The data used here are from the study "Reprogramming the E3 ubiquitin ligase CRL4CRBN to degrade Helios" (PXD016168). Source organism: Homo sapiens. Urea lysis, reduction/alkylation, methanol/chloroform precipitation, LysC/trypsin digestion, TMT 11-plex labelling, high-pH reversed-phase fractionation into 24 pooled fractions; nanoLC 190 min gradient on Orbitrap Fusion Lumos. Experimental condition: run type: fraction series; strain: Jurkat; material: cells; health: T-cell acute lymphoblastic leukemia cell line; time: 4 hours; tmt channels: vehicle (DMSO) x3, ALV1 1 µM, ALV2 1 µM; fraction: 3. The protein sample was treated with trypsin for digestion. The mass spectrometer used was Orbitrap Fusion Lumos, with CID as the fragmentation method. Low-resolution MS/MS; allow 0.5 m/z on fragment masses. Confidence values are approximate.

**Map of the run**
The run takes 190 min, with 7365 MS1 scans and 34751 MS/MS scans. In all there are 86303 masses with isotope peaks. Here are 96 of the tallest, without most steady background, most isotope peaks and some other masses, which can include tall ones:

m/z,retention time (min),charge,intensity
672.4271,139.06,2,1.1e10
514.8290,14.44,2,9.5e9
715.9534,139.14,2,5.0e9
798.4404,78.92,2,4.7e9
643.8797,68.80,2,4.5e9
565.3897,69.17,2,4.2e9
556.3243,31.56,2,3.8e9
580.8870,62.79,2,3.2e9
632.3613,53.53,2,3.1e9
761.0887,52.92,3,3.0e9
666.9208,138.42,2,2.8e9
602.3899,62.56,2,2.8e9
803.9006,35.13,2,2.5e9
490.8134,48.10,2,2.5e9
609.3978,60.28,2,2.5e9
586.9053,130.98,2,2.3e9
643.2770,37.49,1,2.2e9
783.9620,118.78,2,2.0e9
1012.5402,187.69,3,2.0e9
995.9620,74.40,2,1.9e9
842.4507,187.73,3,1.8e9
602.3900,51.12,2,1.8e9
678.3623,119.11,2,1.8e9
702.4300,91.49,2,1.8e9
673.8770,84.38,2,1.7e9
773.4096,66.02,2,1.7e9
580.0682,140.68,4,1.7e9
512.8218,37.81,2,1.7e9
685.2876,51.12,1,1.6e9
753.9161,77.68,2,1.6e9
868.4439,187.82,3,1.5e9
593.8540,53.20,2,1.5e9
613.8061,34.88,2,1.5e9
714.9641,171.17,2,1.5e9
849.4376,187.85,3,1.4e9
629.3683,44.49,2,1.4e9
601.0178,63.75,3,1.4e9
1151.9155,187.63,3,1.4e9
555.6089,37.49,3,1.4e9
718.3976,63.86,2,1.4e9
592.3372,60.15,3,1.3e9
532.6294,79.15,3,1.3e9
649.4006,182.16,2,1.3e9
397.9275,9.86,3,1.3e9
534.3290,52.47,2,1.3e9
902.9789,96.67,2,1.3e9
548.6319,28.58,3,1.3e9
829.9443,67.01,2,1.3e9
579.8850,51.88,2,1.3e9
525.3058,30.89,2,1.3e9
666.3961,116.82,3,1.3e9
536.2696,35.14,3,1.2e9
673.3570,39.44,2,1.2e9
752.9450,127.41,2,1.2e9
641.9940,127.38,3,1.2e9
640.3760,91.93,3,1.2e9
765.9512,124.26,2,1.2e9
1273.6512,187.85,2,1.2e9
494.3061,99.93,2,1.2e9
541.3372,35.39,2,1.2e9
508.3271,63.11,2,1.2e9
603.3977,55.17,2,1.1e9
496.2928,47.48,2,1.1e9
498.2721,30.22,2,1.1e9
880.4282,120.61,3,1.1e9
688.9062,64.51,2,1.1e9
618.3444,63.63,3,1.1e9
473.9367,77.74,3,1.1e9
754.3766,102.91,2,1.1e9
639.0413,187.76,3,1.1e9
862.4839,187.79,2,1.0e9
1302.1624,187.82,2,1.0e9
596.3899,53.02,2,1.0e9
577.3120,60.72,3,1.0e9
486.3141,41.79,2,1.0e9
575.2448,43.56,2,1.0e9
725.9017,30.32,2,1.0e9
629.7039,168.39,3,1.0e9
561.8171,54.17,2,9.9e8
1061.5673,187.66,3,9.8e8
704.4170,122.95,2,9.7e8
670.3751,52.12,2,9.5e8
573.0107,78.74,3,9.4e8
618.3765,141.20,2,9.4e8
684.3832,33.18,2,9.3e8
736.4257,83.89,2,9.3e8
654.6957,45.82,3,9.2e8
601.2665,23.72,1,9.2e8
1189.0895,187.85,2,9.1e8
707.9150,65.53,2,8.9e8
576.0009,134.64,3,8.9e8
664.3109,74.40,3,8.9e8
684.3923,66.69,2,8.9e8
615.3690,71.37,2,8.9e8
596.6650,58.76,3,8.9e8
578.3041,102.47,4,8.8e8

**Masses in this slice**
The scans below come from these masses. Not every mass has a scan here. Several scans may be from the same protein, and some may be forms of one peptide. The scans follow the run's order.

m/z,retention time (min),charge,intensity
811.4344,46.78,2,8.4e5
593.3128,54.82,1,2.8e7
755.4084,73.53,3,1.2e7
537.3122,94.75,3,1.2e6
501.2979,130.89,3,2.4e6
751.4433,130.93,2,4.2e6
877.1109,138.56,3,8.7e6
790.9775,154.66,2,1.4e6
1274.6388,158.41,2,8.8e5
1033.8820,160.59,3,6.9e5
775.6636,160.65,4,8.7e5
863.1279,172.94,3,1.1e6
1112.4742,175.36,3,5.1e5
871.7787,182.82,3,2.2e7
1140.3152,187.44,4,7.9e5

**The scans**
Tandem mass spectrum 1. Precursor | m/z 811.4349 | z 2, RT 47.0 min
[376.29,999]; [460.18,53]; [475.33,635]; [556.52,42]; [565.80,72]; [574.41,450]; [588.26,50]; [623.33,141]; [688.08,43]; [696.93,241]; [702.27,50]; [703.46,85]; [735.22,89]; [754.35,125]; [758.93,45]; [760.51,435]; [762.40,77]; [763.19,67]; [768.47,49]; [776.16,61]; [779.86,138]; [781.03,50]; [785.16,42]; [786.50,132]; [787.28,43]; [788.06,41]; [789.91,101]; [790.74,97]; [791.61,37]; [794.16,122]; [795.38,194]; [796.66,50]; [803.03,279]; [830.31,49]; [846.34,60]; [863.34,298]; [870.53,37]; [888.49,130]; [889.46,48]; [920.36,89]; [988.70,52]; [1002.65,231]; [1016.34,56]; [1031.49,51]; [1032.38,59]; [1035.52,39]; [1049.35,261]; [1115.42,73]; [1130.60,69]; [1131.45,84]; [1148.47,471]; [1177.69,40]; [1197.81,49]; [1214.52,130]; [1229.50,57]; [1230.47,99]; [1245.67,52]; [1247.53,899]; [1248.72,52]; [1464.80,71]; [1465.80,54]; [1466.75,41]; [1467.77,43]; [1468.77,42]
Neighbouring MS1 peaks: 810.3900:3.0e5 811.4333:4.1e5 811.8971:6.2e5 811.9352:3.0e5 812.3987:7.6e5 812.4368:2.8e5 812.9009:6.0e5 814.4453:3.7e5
Putative peptide: unassigned

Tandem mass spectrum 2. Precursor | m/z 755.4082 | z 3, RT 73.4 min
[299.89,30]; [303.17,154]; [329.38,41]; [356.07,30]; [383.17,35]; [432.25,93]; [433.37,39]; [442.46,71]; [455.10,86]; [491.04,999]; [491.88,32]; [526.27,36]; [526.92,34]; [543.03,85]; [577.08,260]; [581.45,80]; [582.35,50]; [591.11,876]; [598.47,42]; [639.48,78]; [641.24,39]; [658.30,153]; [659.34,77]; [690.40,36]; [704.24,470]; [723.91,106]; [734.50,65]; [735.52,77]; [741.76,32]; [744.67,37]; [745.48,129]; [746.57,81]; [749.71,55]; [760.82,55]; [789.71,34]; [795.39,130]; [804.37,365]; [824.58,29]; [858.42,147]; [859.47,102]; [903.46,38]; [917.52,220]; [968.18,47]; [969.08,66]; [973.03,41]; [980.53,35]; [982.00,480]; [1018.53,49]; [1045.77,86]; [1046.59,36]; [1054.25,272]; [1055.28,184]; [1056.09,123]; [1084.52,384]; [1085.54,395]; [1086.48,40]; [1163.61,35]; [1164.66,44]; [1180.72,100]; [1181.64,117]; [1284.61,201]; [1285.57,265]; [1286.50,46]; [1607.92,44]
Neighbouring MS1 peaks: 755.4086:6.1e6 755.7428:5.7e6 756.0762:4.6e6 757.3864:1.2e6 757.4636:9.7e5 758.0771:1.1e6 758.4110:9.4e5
Putative peptide: [TMT6plex]-VLRPGLDAEPELSPEEQR
Match probability: 99%
Could also be: n/a
From: Protein cholesin (CHLSN, Q9BRJ6)
Fragment annotation: 299.89 -> b3++; 303.17 -> y2; 329.38 -> b1; 432.25 -> y3; 442.46 -> b2; 491.04 -> b7++; 526.27 -> b8++; 543.03 -> y9++; 581.45 -> b3-NH3; 591.11 -> b9++; 598.47 -> b3; 639.48 -> b10++; 641.24 -> y5-NH3; 658.30 -> y5; 659.34 -> y5 M+1; 704.24 -> b11++; 734.50 -> b5-H2O; 735.52 -> b5-NH3; 745.48 -> y6; 746.57 -> y6 M+1; 795.39 -> b13-NH3++ or b13-H2O++; 804.37 -> b13++; 858.42 -> y7; 859.47 -> y7 M+1; 980.53 -> b7; 982.00 -> b16++; 1045.77 -> b17++; 1084.52 -> y9; 1180.72 -> b9; 1284.61 -> y11

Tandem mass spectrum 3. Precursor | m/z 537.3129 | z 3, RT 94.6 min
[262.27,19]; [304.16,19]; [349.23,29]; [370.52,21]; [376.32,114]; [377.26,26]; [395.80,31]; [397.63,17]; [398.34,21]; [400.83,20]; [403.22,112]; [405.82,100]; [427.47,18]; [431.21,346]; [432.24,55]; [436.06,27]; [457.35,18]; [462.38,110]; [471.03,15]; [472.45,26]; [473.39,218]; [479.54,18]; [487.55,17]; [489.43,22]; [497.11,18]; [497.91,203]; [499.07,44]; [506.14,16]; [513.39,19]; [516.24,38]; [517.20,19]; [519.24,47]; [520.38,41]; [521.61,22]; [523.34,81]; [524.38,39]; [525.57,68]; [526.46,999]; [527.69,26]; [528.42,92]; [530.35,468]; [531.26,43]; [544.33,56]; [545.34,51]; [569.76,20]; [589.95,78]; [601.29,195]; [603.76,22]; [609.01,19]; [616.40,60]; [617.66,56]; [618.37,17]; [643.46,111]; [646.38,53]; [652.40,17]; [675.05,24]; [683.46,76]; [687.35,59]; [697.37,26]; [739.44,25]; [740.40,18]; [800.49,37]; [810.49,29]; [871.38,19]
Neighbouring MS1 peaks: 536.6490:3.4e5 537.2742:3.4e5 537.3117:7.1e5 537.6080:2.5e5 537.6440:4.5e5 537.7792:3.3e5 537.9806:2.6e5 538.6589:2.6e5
Putative peptide: [TMT6plex]-QNPQILAALQER
Match probability: 90%
Could also be: n/a
From: Nucleosome assembly protein 1-like 1 (NAP1L1, P55209)
Fragment annotation: 400.83 -> y7++; 405.82 -> b5++; 462.38 -> b6++; 472.45 -> b2; 497.91 -> b7++; 528.42 -> y4-NH3; 616.40 -> y5; 687.35 -> y6; 697.37 -> b4; 800.49 -> y7; 810.49 -> b5

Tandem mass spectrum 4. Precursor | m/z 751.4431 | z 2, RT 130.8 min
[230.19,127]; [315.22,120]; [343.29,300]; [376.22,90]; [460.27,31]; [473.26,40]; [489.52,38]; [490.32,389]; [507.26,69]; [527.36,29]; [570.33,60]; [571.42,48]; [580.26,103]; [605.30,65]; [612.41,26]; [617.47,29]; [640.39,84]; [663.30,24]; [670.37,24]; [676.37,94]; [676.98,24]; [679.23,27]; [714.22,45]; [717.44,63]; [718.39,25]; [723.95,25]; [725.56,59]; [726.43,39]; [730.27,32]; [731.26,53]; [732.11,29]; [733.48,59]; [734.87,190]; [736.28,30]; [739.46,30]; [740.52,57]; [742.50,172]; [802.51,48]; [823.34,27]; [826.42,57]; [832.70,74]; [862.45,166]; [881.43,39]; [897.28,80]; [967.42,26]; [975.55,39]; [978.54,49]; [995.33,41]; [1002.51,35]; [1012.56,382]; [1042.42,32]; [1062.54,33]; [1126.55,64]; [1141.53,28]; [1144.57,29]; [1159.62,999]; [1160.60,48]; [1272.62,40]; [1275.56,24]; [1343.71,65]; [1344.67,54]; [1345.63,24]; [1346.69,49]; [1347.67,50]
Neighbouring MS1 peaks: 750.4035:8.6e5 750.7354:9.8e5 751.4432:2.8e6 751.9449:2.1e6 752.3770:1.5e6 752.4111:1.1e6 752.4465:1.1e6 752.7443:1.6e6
Putative peptide: [TMT6plex]-LPSLWADNK[TMT6plex]
Match probability: 99%
Could also be: n/a
From: Carboxypeptidase D (CPD, O75976)
Fragment annotation: 315.22 -> a1; 343.29 -> b1; 376.22 -> y1; 473.26 -> y2-NH3; 490.32 -> y2; 527.36 -> b3; 580.26 -> y8++; 605.30 -> y3; 612.41 -> a4; 640.39 -> b4; 676.37 -> y4; 742.50 -> prec-H2O++; 826.42 -> b5; 862.45 -> y5; 975.55 -> y6; 1012.56 -> b7; 1062.54 -> y7; 1126.55 -> b8; 1141.53 -> y8-H2O; 1159.62 -> y8; 1160.60 -> y8 M+1

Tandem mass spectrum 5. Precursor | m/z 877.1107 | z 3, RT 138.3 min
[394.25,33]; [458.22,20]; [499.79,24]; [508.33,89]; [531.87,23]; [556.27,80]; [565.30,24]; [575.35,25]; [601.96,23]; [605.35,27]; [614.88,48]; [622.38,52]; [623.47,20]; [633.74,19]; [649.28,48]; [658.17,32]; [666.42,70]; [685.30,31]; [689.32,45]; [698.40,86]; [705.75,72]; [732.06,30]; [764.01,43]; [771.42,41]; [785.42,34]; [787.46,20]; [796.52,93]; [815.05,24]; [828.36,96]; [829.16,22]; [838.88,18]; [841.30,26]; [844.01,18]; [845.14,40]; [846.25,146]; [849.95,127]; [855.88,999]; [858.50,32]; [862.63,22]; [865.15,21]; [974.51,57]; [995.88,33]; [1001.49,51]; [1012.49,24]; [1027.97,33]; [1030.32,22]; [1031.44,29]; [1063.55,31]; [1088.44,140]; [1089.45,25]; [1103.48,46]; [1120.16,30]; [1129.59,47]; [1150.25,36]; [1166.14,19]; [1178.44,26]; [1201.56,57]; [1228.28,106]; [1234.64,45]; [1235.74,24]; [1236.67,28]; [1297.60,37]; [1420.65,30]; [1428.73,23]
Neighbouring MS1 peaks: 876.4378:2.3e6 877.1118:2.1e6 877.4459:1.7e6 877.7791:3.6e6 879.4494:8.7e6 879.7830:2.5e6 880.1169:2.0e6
Putative peptide: [TMT6plex]-K[TMT6plex]AEQM[Oxidation]FGEMEVWNAISER
Match probability: 99%
Could also be: n/a
From: Pre-mRNA-processing factor 40 homolog A (PRPF40A, O75400)
Fragment annotation: 575.35 -> y5; 689.32 -> y6; 698.40 -> b8++; 764.01 -> b9++; 787.46 -> b3; 828.36 -> b10++; 974.51 -> y8; 1027.97 -> b13++; 1063.55 -> b14++; 1103.48 -> y9; 1120.16 -> b15++; 1228.28 -> b17++; 1234.64 -> y10; 1235.74 -> y10 M+1; 1420.65 -> y12

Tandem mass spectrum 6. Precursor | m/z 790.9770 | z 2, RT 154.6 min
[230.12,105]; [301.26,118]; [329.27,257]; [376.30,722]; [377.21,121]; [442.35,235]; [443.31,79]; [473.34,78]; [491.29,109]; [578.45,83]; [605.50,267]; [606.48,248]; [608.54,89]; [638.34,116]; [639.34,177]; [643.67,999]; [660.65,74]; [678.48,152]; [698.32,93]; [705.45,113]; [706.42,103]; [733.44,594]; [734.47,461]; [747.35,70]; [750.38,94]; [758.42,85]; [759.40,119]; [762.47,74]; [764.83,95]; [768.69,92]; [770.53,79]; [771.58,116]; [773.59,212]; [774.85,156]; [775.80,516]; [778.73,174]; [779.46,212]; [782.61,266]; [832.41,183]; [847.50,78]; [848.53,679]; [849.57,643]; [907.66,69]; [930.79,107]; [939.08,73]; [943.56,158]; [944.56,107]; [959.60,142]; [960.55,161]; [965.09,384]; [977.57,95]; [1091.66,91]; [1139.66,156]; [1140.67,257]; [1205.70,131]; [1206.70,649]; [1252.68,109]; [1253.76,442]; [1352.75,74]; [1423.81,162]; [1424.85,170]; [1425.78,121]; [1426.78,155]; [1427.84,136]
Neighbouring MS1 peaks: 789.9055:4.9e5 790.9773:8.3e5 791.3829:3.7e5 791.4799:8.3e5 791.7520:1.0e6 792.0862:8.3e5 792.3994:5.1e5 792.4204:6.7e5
Putative peptide: [TMT6plex]-VLYQPLFDK[TMT6plex]
Match probability: 99%
Could also be: n/a
From: Nucleosome assembly protein 1-like 1 (NAP1L1, P55209)
Fragment annotation: 301.26 -> a1; 329.27 -> b1; 376.30 -> y1; 377.21 -> y1 M+1; 442.35 -> b2; 443.31 -> b2 M+1; 473.34 -> y2-H2O; 491.29 -> y2; 605.50 -> b3; 638.34 -> y3; 705.45 -> a4; 733.44 -> b4; 848.53 -> y5; 943.56 -> b6; 944.56 -> b6 M+1; 959.60 -> y6-NH3; 1139.66 -> y7; 1205.70 -> b8; 1252.68 -> y8

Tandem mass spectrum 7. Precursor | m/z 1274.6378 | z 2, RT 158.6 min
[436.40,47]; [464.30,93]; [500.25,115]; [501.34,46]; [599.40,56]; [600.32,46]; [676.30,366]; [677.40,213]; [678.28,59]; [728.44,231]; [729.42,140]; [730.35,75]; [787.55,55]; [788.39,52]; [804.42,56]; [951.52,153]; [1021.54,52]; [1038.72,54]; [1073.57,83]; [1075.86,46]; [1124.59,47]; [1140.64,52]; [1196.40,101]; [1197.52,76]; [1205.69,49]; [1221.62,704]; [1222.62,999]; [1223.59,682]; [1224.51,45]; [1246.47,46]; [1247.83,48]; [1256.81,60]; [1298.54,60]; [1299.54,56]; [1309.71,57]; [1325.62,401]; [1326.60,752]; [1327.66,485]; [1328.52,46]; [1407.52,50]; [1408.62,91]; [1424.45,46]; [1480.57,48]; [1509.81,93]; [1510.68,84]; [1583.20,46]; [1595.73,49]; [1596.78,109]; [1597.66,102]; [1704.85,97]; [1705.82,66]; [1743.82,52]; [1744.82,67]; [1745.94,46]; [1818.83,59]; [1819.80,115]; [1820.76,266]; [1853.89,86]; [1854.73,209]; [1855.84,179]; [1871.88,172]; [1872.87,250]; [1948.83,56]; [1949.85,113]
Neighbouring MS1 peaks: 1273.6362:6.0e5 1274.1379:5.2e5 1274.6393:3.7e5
Putative peptide: [TMT6plex]-SFPDQFSTGEPPALDEVPEVR isolated at M+2
Match probability: 95%
Could also be: n/a
From: Carboxypeptidase D (CPD, O75976)
Fragment annotation: 436.40 -> a2; 464.30 -> b2; 500.25 -> y4; 501.34 -> y4 M+1; 599.40 -> y5; 676.30 -> b4; 677.40 -> b4 M+1; 728.44 -> y6; 729.42 -> y6 M+1; 804.42 -> b5; 951.52 -> b6; 1021.54 -> b7-NH3; 1124.59 -> y10; 1196.40 -> b9; 1197.52 -> b9 M+1; 1221.62 -> y11; 1325.62 -> b10; 1595.73 -> y15; 1818.83 -> b15; 1853.89 -> y17-NH3

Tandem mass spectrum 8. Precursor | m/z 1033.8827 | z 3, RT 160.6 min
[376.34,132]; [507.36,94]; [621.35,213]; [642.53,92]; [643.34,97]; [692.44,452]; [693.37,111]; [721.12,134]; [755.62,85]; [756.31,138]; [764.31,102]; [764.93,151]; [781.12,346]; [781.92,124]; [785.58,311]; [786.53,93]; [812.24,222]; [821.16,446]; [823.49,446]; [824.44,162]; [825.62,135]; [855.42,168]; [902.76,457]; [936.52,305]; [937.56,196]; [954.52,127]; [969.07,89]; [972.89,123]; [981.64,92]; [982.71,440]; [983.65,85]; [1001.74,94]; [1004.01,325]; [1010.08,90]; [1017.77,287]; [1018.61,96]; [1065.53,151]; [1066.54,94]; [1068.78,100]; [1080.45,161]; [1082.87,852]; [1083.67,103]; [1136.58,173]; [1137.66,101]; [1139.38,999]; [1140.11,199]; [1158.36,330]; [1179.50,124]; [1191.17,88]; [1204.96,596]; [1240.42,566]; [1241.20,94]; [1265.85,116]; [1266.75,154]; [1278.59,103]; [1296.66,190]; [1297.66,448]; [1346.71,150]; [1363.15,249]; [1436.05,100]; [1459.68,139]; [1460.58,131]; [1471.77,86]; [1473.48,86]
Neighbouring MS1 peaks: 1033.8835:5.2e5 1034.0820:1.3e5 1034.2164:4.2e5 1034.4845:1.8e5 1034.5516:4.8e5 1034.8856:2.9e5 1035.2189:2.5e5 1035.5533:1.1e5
Putative peptide: [TMT6plex]-PTK[TMT6plex]PPPNSYSLYC[Carbamidomethyl]AELMANMK[TMT6plex]
Match probability: 99%
Could also be: n/a
From: Nucleolar transcription factor 1 (UBTF, P17480)
Fragment annotation: 376.34 -> y1; 507.36 -> y2; 621.35 -> y3; 692.44 -> y4; 693.37 -> y4 M+1; 721.12 -> b9++; 755.62 -> b10-H2O++; 764.93 -> b10++; 785.58 -> b3; 786.53 -> b3 M+1; 812.24 -> b11-H2O++; 821.16 -> b11++; 823.49 -> y5; 824.44 -> y5 M+1; 902.76 -> b12++; 936.52 -> y6; 937.56 -> y6 M+1; 982.71 -> b13++; 1065.53 -> y7; 1066.54 -> y7 M+1; 1082.87 -> b15++; 1136.58 -> y8; 1137.66 -> y8 M+1; 1139.38 -> b16++; 1158.36 -> y18++; 1204.96 -> b17++; 1240.42 -> b18++; 1296.66 -> y9; 1297.66 -> b19++; 1459.68 -> y10; 1460.58 -> y10 M+1

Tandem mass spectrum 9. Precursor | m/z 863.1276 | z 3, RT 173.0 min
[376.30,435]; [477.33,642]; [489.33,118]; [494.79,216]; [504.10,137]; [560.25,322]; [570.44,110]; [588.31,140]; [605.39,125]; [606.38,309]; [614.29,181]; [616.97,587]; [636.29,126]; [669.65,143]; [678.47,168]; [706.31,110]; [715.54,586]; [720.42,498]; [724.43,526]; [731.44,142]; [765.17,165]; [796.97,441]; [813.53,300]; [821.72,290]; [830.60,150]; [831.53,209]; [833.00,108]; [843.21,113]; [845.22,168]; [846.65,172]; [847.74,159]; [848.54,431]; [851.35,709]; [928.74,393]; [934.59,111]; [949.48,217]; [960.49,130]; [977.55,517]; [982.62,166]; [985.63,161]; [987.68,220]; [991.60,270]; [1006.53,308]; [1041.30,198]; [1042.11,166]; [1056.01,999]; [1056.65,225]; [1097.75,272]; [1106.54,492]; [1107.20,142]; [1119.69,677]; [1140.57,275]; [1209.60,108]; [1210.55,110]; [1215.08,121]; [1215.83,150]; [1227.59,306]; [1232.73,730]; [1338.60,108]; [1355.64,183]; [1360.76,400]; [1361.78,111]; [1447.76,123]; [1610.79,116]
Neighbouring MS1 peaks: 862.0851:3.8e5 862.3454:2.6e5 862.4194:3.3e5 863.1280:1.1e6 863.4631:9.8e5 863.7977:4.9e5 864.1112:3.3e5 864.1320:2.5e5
Putative peptide: [TMT6plex]-LQVDYTGLIQSYEQNETK[TMT6plex]
Match probability: 99%
Could also be: n/a
From: Thyroid receptor-interacting protein 11 (TRIP11, Q15643)
Fragment annotation: 376.30 -> y1; 477.33 -> y2; 489.33 -> y6++; 570.44 -> b3; 588.31 -> y3-H2O; 606.38 -> y3; 614.29 -> y8++; 616.97 -> b9++; 678.47 -> y9++; 715.54 -> b11-H2O++; 720.42 -> y4; 724.43 -> b11++; 796.97 -> b12-H2O++; 831.53 -> b5-NH3 or y5-NH3; 848.54 -> y5 or b5; 934.59 -> b14++; 949.48 -> b6; 960.49 -> y6-NH3; 977.55 -> y6; 982.62 -> b15-H2O++; 991.60 -> b15++; 1006.53 -> b7; 1056.01 -> b16++; 1097.75 -> b17-H2O++; 1106.54 -> b17++; 1119.69 -> b8; 1140.57 -> y7; 1209.60 -> y8-H2O; 1210.55 -> y8-NH3; 1227.59 -> y8; 1232.73 -> b9; 1338.60 -> y9-NH3; 1355.64 -> y9; 1360.76 -> b10; 1361.78 -> b10 M+1; 1447.76 -> b11; 1610.79 -> b12

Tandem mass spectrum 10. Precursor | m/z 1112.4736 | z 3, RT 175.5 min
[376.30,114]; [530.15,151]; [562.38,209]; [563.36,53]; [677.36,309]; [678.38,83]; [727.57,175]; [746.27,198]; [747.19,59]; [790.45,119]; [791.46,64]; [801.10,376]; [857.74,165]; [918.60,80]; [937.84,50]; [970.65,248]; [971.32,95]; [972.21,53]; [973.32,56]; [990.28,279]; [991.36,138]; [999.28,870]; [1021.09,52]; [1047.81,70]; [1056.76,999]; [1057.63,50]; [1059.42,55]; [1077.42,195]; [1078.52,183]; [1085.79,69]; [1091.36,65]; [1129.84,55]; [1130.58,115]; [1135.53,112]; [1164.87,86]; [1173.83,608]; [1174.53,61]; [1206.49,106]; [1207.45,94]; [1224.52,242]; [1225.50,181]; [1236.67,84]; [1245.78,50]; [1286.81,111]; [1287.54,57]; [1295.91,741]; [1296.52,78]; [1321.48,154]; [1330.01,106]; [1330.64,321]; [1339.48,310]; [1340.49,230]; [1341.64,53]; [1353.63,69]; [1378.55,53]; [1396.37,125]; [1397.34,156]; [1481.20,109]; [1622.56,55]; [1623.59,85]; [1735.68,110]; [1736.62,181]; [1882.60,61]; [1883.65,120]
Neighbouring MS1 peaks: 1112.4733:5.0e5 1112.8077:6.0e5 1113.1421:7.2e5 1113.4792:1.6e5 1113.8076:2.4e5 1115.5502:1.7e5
Putative peptide: SEPDDSDPFSFDGPEIM[Oxidation]GC[Carbamidomethyl]TGC[Carbamidomethyl]QIDWK[TMT6plex]
Match probability: 99%
Could also be: n/a
From: Nucleosome assembly protein 1-like 1 (NAP1L1, P55209)
Fragment annotation: 376.30 -> y1; 562.38 -> y2; 563.36 -> y2 M+1; 677.36 -> y3; 678.38 -> y3 M+1; 727.57 -> y10++; 746.27 -> b7; 790.45 -> y4; 791.46 -> y4 M+1; 801.10 -> y11++; 918.60 -> y5; 970.65 -> y14++ or b18++; 973.32 -> b9-NH3; 990.28 -> b9; 991.36 -> b9 M+1; 999.28 -> y15++; 1056.76 -> y16++; 1059.42 -> b10-H2O; 1077.42 -> b10; 1078.52 -> y6; 1135.53 -> y7; 1173.83 -> y18++; 1206.49 -> b11-H2O; 1207.45 -> b11-H2O M+1; 1224.52 -> b11; 1225.50 -> b11 M+1; 1236.67 -> y8; 1295.91 -> y20++; 1321.48 -> b12-H2O; 1330.01 -> b24++; 1339.48 -> b12; 1340.49 -> b12 M+1; 1396.37 -> b13 or y22++; 1622.56 -> b15; 1735.68 -> b16; 1882.60 -> b17

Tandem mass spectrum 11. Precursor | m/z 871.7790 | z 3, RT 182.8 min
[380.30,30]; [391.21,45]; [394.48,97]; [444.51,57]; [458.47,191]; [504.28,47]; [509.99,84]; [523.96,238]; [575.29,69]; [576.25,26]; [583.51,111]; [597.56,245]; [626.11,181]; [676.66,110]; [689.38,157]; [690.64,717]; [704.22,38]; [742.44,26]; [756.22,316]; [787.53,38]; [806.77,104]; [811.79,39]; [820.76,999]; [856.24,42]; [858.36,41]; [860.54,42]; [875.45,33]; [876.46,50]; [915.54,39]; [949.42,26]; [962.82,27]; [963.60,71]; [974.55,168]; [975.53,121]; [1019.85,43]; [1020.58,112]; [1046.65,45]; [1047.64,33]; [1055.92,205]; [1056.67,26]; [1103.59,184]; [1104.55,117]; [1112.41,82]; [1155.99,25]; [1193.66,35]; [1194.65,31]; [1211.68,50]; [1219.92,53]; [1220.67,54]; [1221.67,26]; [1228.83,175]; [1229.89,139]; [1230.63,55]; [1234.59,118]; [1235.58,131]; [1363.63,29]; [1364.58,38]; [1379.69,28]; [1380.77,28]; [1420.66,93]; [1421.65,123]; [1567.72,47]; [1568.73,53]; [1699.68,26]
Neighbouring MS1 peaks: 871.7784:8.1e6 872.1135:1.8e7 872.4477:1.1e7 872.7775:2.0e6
Against scan 5, this peptide measures about 16.00 Da lighter. Shared peaks include scan 5's b3, y5, y6, y8, y9, y10 and y12. Moved by the same mass, divided by the ion's charge: scan 5's b8++ to 690.64, b9++ to 756.22, b10++ to 820.76, b14++ to 1055.92, b15++ to 1112.41.
Putative peptide: [TMT6plex]-K[TMT6plex]AEQMFGEMEVWNAISER
Match probability: 99%
Could also be: n/a
From: Pre-mRNA-processing factor 40 homolog A (PRPF40A, O75400)
Fragment annotation: 391.21 -> y3; 394.48 -> b3++; 458.47 -> b4++; 504.28 -> y4; 523.96 -> b5++; 575.29 -> y5; 576.25 -> y5 M+1; 597.56 -> b6++; 626.11 -> b7++; 689.38 -> y6; 690.64 -> b8++; 756.22 -> b9++; 787.53 -> b3; 820.76 -> b10++; 858.36 -> y7-NH3; 875.45 -> y7; 915.54 -> b4; 974.55 -> y8; 975.53 -> y8 M+1; 1046.65 -> b5; 1047.64 -> b5 M+1; 1055.92 -> b14++; 1103.59 -> y9; 1104.55 -> y9 M+1; 1112.41 -> b15++; 1193.66 -> b6; 1194.65 -> b6 M+1; 1234.59 -> y10; 1363.63 -> y11; 1379.69 -> b8; 1380.77 -> b8 M+1; 1420.66 -> y12; 1567.72 -> y13; 1568.73 -> y13 M+1

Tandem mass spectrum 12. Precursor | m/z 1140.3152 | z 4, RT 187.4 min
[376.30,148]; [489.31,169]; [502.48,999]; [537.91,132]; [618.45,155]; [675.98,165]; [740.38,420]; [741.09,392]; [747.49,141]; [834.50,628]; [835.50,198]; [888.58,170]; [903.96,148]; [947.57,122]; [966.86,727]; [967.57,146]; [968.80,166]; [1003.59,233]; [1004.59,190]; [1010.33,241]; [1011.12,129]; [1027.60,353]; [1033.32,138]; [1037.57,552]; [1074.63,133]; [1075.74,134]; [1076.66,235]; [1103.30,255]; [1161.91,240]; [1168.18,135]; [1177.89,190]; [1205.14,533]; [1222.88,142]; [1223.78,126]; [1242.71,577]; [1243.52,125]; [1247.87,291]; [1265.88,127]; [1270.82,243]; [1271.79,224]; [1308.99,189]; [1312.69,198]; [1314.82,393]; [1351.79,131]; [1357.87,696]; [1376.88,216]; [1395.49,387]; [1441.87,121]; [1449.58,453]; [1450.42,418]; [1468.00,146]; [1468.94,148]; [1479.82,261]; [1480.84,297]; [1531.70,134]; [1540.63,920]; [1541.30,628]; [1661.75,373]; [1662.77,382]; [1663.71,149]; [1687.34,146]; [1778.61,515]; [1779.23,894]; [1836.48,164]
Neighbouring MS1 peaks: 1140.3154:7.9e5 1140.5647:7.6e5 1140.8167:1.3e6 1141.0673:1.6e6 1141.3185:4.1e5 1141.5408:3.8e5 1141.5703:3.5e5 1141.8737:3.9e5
Putative peptide: [TMT6plex]-RFEIIN[Deamidated]AIYEPTEEEC[Carbamidomethyl]EWK[TMT6plex]PDEEDEISEELK[TMT6plex]
Match probability: 95%
Could also be: n/a
From: Nucleosome assembly protein 1-like 1 (NAP1L1, P55209)
Fragment annotation: 376.30 -> y1; 489.31 -> y2; 502.48 -> b6++; 537.91 -> b7++; 618.45 -> y3; 675.98 -> b9++; 740.38 -> b10++; 747.49 -> y4; 834.50 -> y5; 835.50 -> y5 M+1; 888.58 -> b5; 903.96 -> b13++; 947.57 -> y6; 966.86 -> b19+++; 968.80 -> b14++; 1003.59 -> b6; 1004.59 -> b6 M+1; 1010.33 -> y13++; 1027.60 -> y21+++; 1033.32 -> b15++; 1037.57 -> b21+++; 1074.63 -> b7; 1076.66 -> y7; 1103.30 -> y14++; 1161.91 -> b24+++; 1177.89 -> b17++; 1247.87 -> y16++; 1270.82 -> b18++; 1376.88 -> y18++; 1449.58 -> y10 or b19++; 1479.82 -> b10; 1480.84 -> b10 M+1; 1540.63 -> y21++; 1661.75 -> y12; 1662.77 -> y12 M+1; 1778.61 -> y25++

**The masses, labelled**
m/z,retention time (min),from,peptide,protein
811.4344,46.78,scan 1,unknown,-
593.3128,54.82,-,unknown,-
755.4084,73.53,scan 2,[TMT6plex]-VLRPGLDAEPELSPEEQR,CHLSN
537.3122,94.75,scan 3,[TMT6plex]-QNPQILAALQER,NAP1L1
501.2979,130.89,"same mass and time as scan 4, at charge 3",[TMT6plex]-LPSLWADNK[TMT6plex],CPD
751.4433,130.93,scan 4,[TMT6plex]-LPSLWADNK[TMT6plex],CPD
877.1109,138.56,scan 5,[TMT6plex]-K[TMT6plex]AEQM[Oxidation]FGEMEVWNAISER,PRPF40A
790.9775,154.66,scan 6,[TMT6plex]-VLYQPLFDK[TMT6plex],NAP1L1
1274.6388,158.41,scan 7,[TMT6plex]-SFPDQFSTGEPPALDEVPEVR isolated at M+2,CPD
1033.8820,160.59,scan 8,[TMT6plex]-PTK[TMT6plex]PPPNSYSLYC[Carbamidomethyl]AELMANMK[TMT6plex],UBTF
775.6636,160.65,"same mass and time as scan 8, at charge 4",[TMT6plex]-PTK[TMT6plex]PPPNSYSLYC[Carbamidomethyl]AELMANMK[TMT6plex],UBTF
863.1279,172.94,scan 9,[TMT6plex]-LQVDYTGLIQSYEQNETK[TMT6plex],TRIP11
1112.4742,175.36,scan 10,SEPDDSDPFSFDGPEIM[Oxidation]GC[Carbamidomethyl]TGC[Carbamidomethyl]QIDWK[TMT6plex],NAP1L1
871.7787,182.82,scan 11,[TMT6plex]-K[TMT6plex]AEQMFGEMEVWNAISER,PRPF40A
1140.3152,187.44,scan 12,[TMT6plex]-RFEIIN[Deamidated]AIYEPTEEEC[Carbamidomethyl]EWK[TMT6plex]PDEEDEISEELK[TMT6plex],NAP1L1

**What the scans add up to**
- Scans 3, 6, 10 and 12: 4 peptides of Nucleosome assembly protein 1-like 1 (NAP1L1, P55209). These scans cover residues 44-55, 108-147 and 237-263 of its 391 residues.
- Scans 4 and 7: 2 peptides of Carboxypeptidase D (CPD, O75976). These scans cover residues 219-239 and 1193-1201 of its 1380 residues.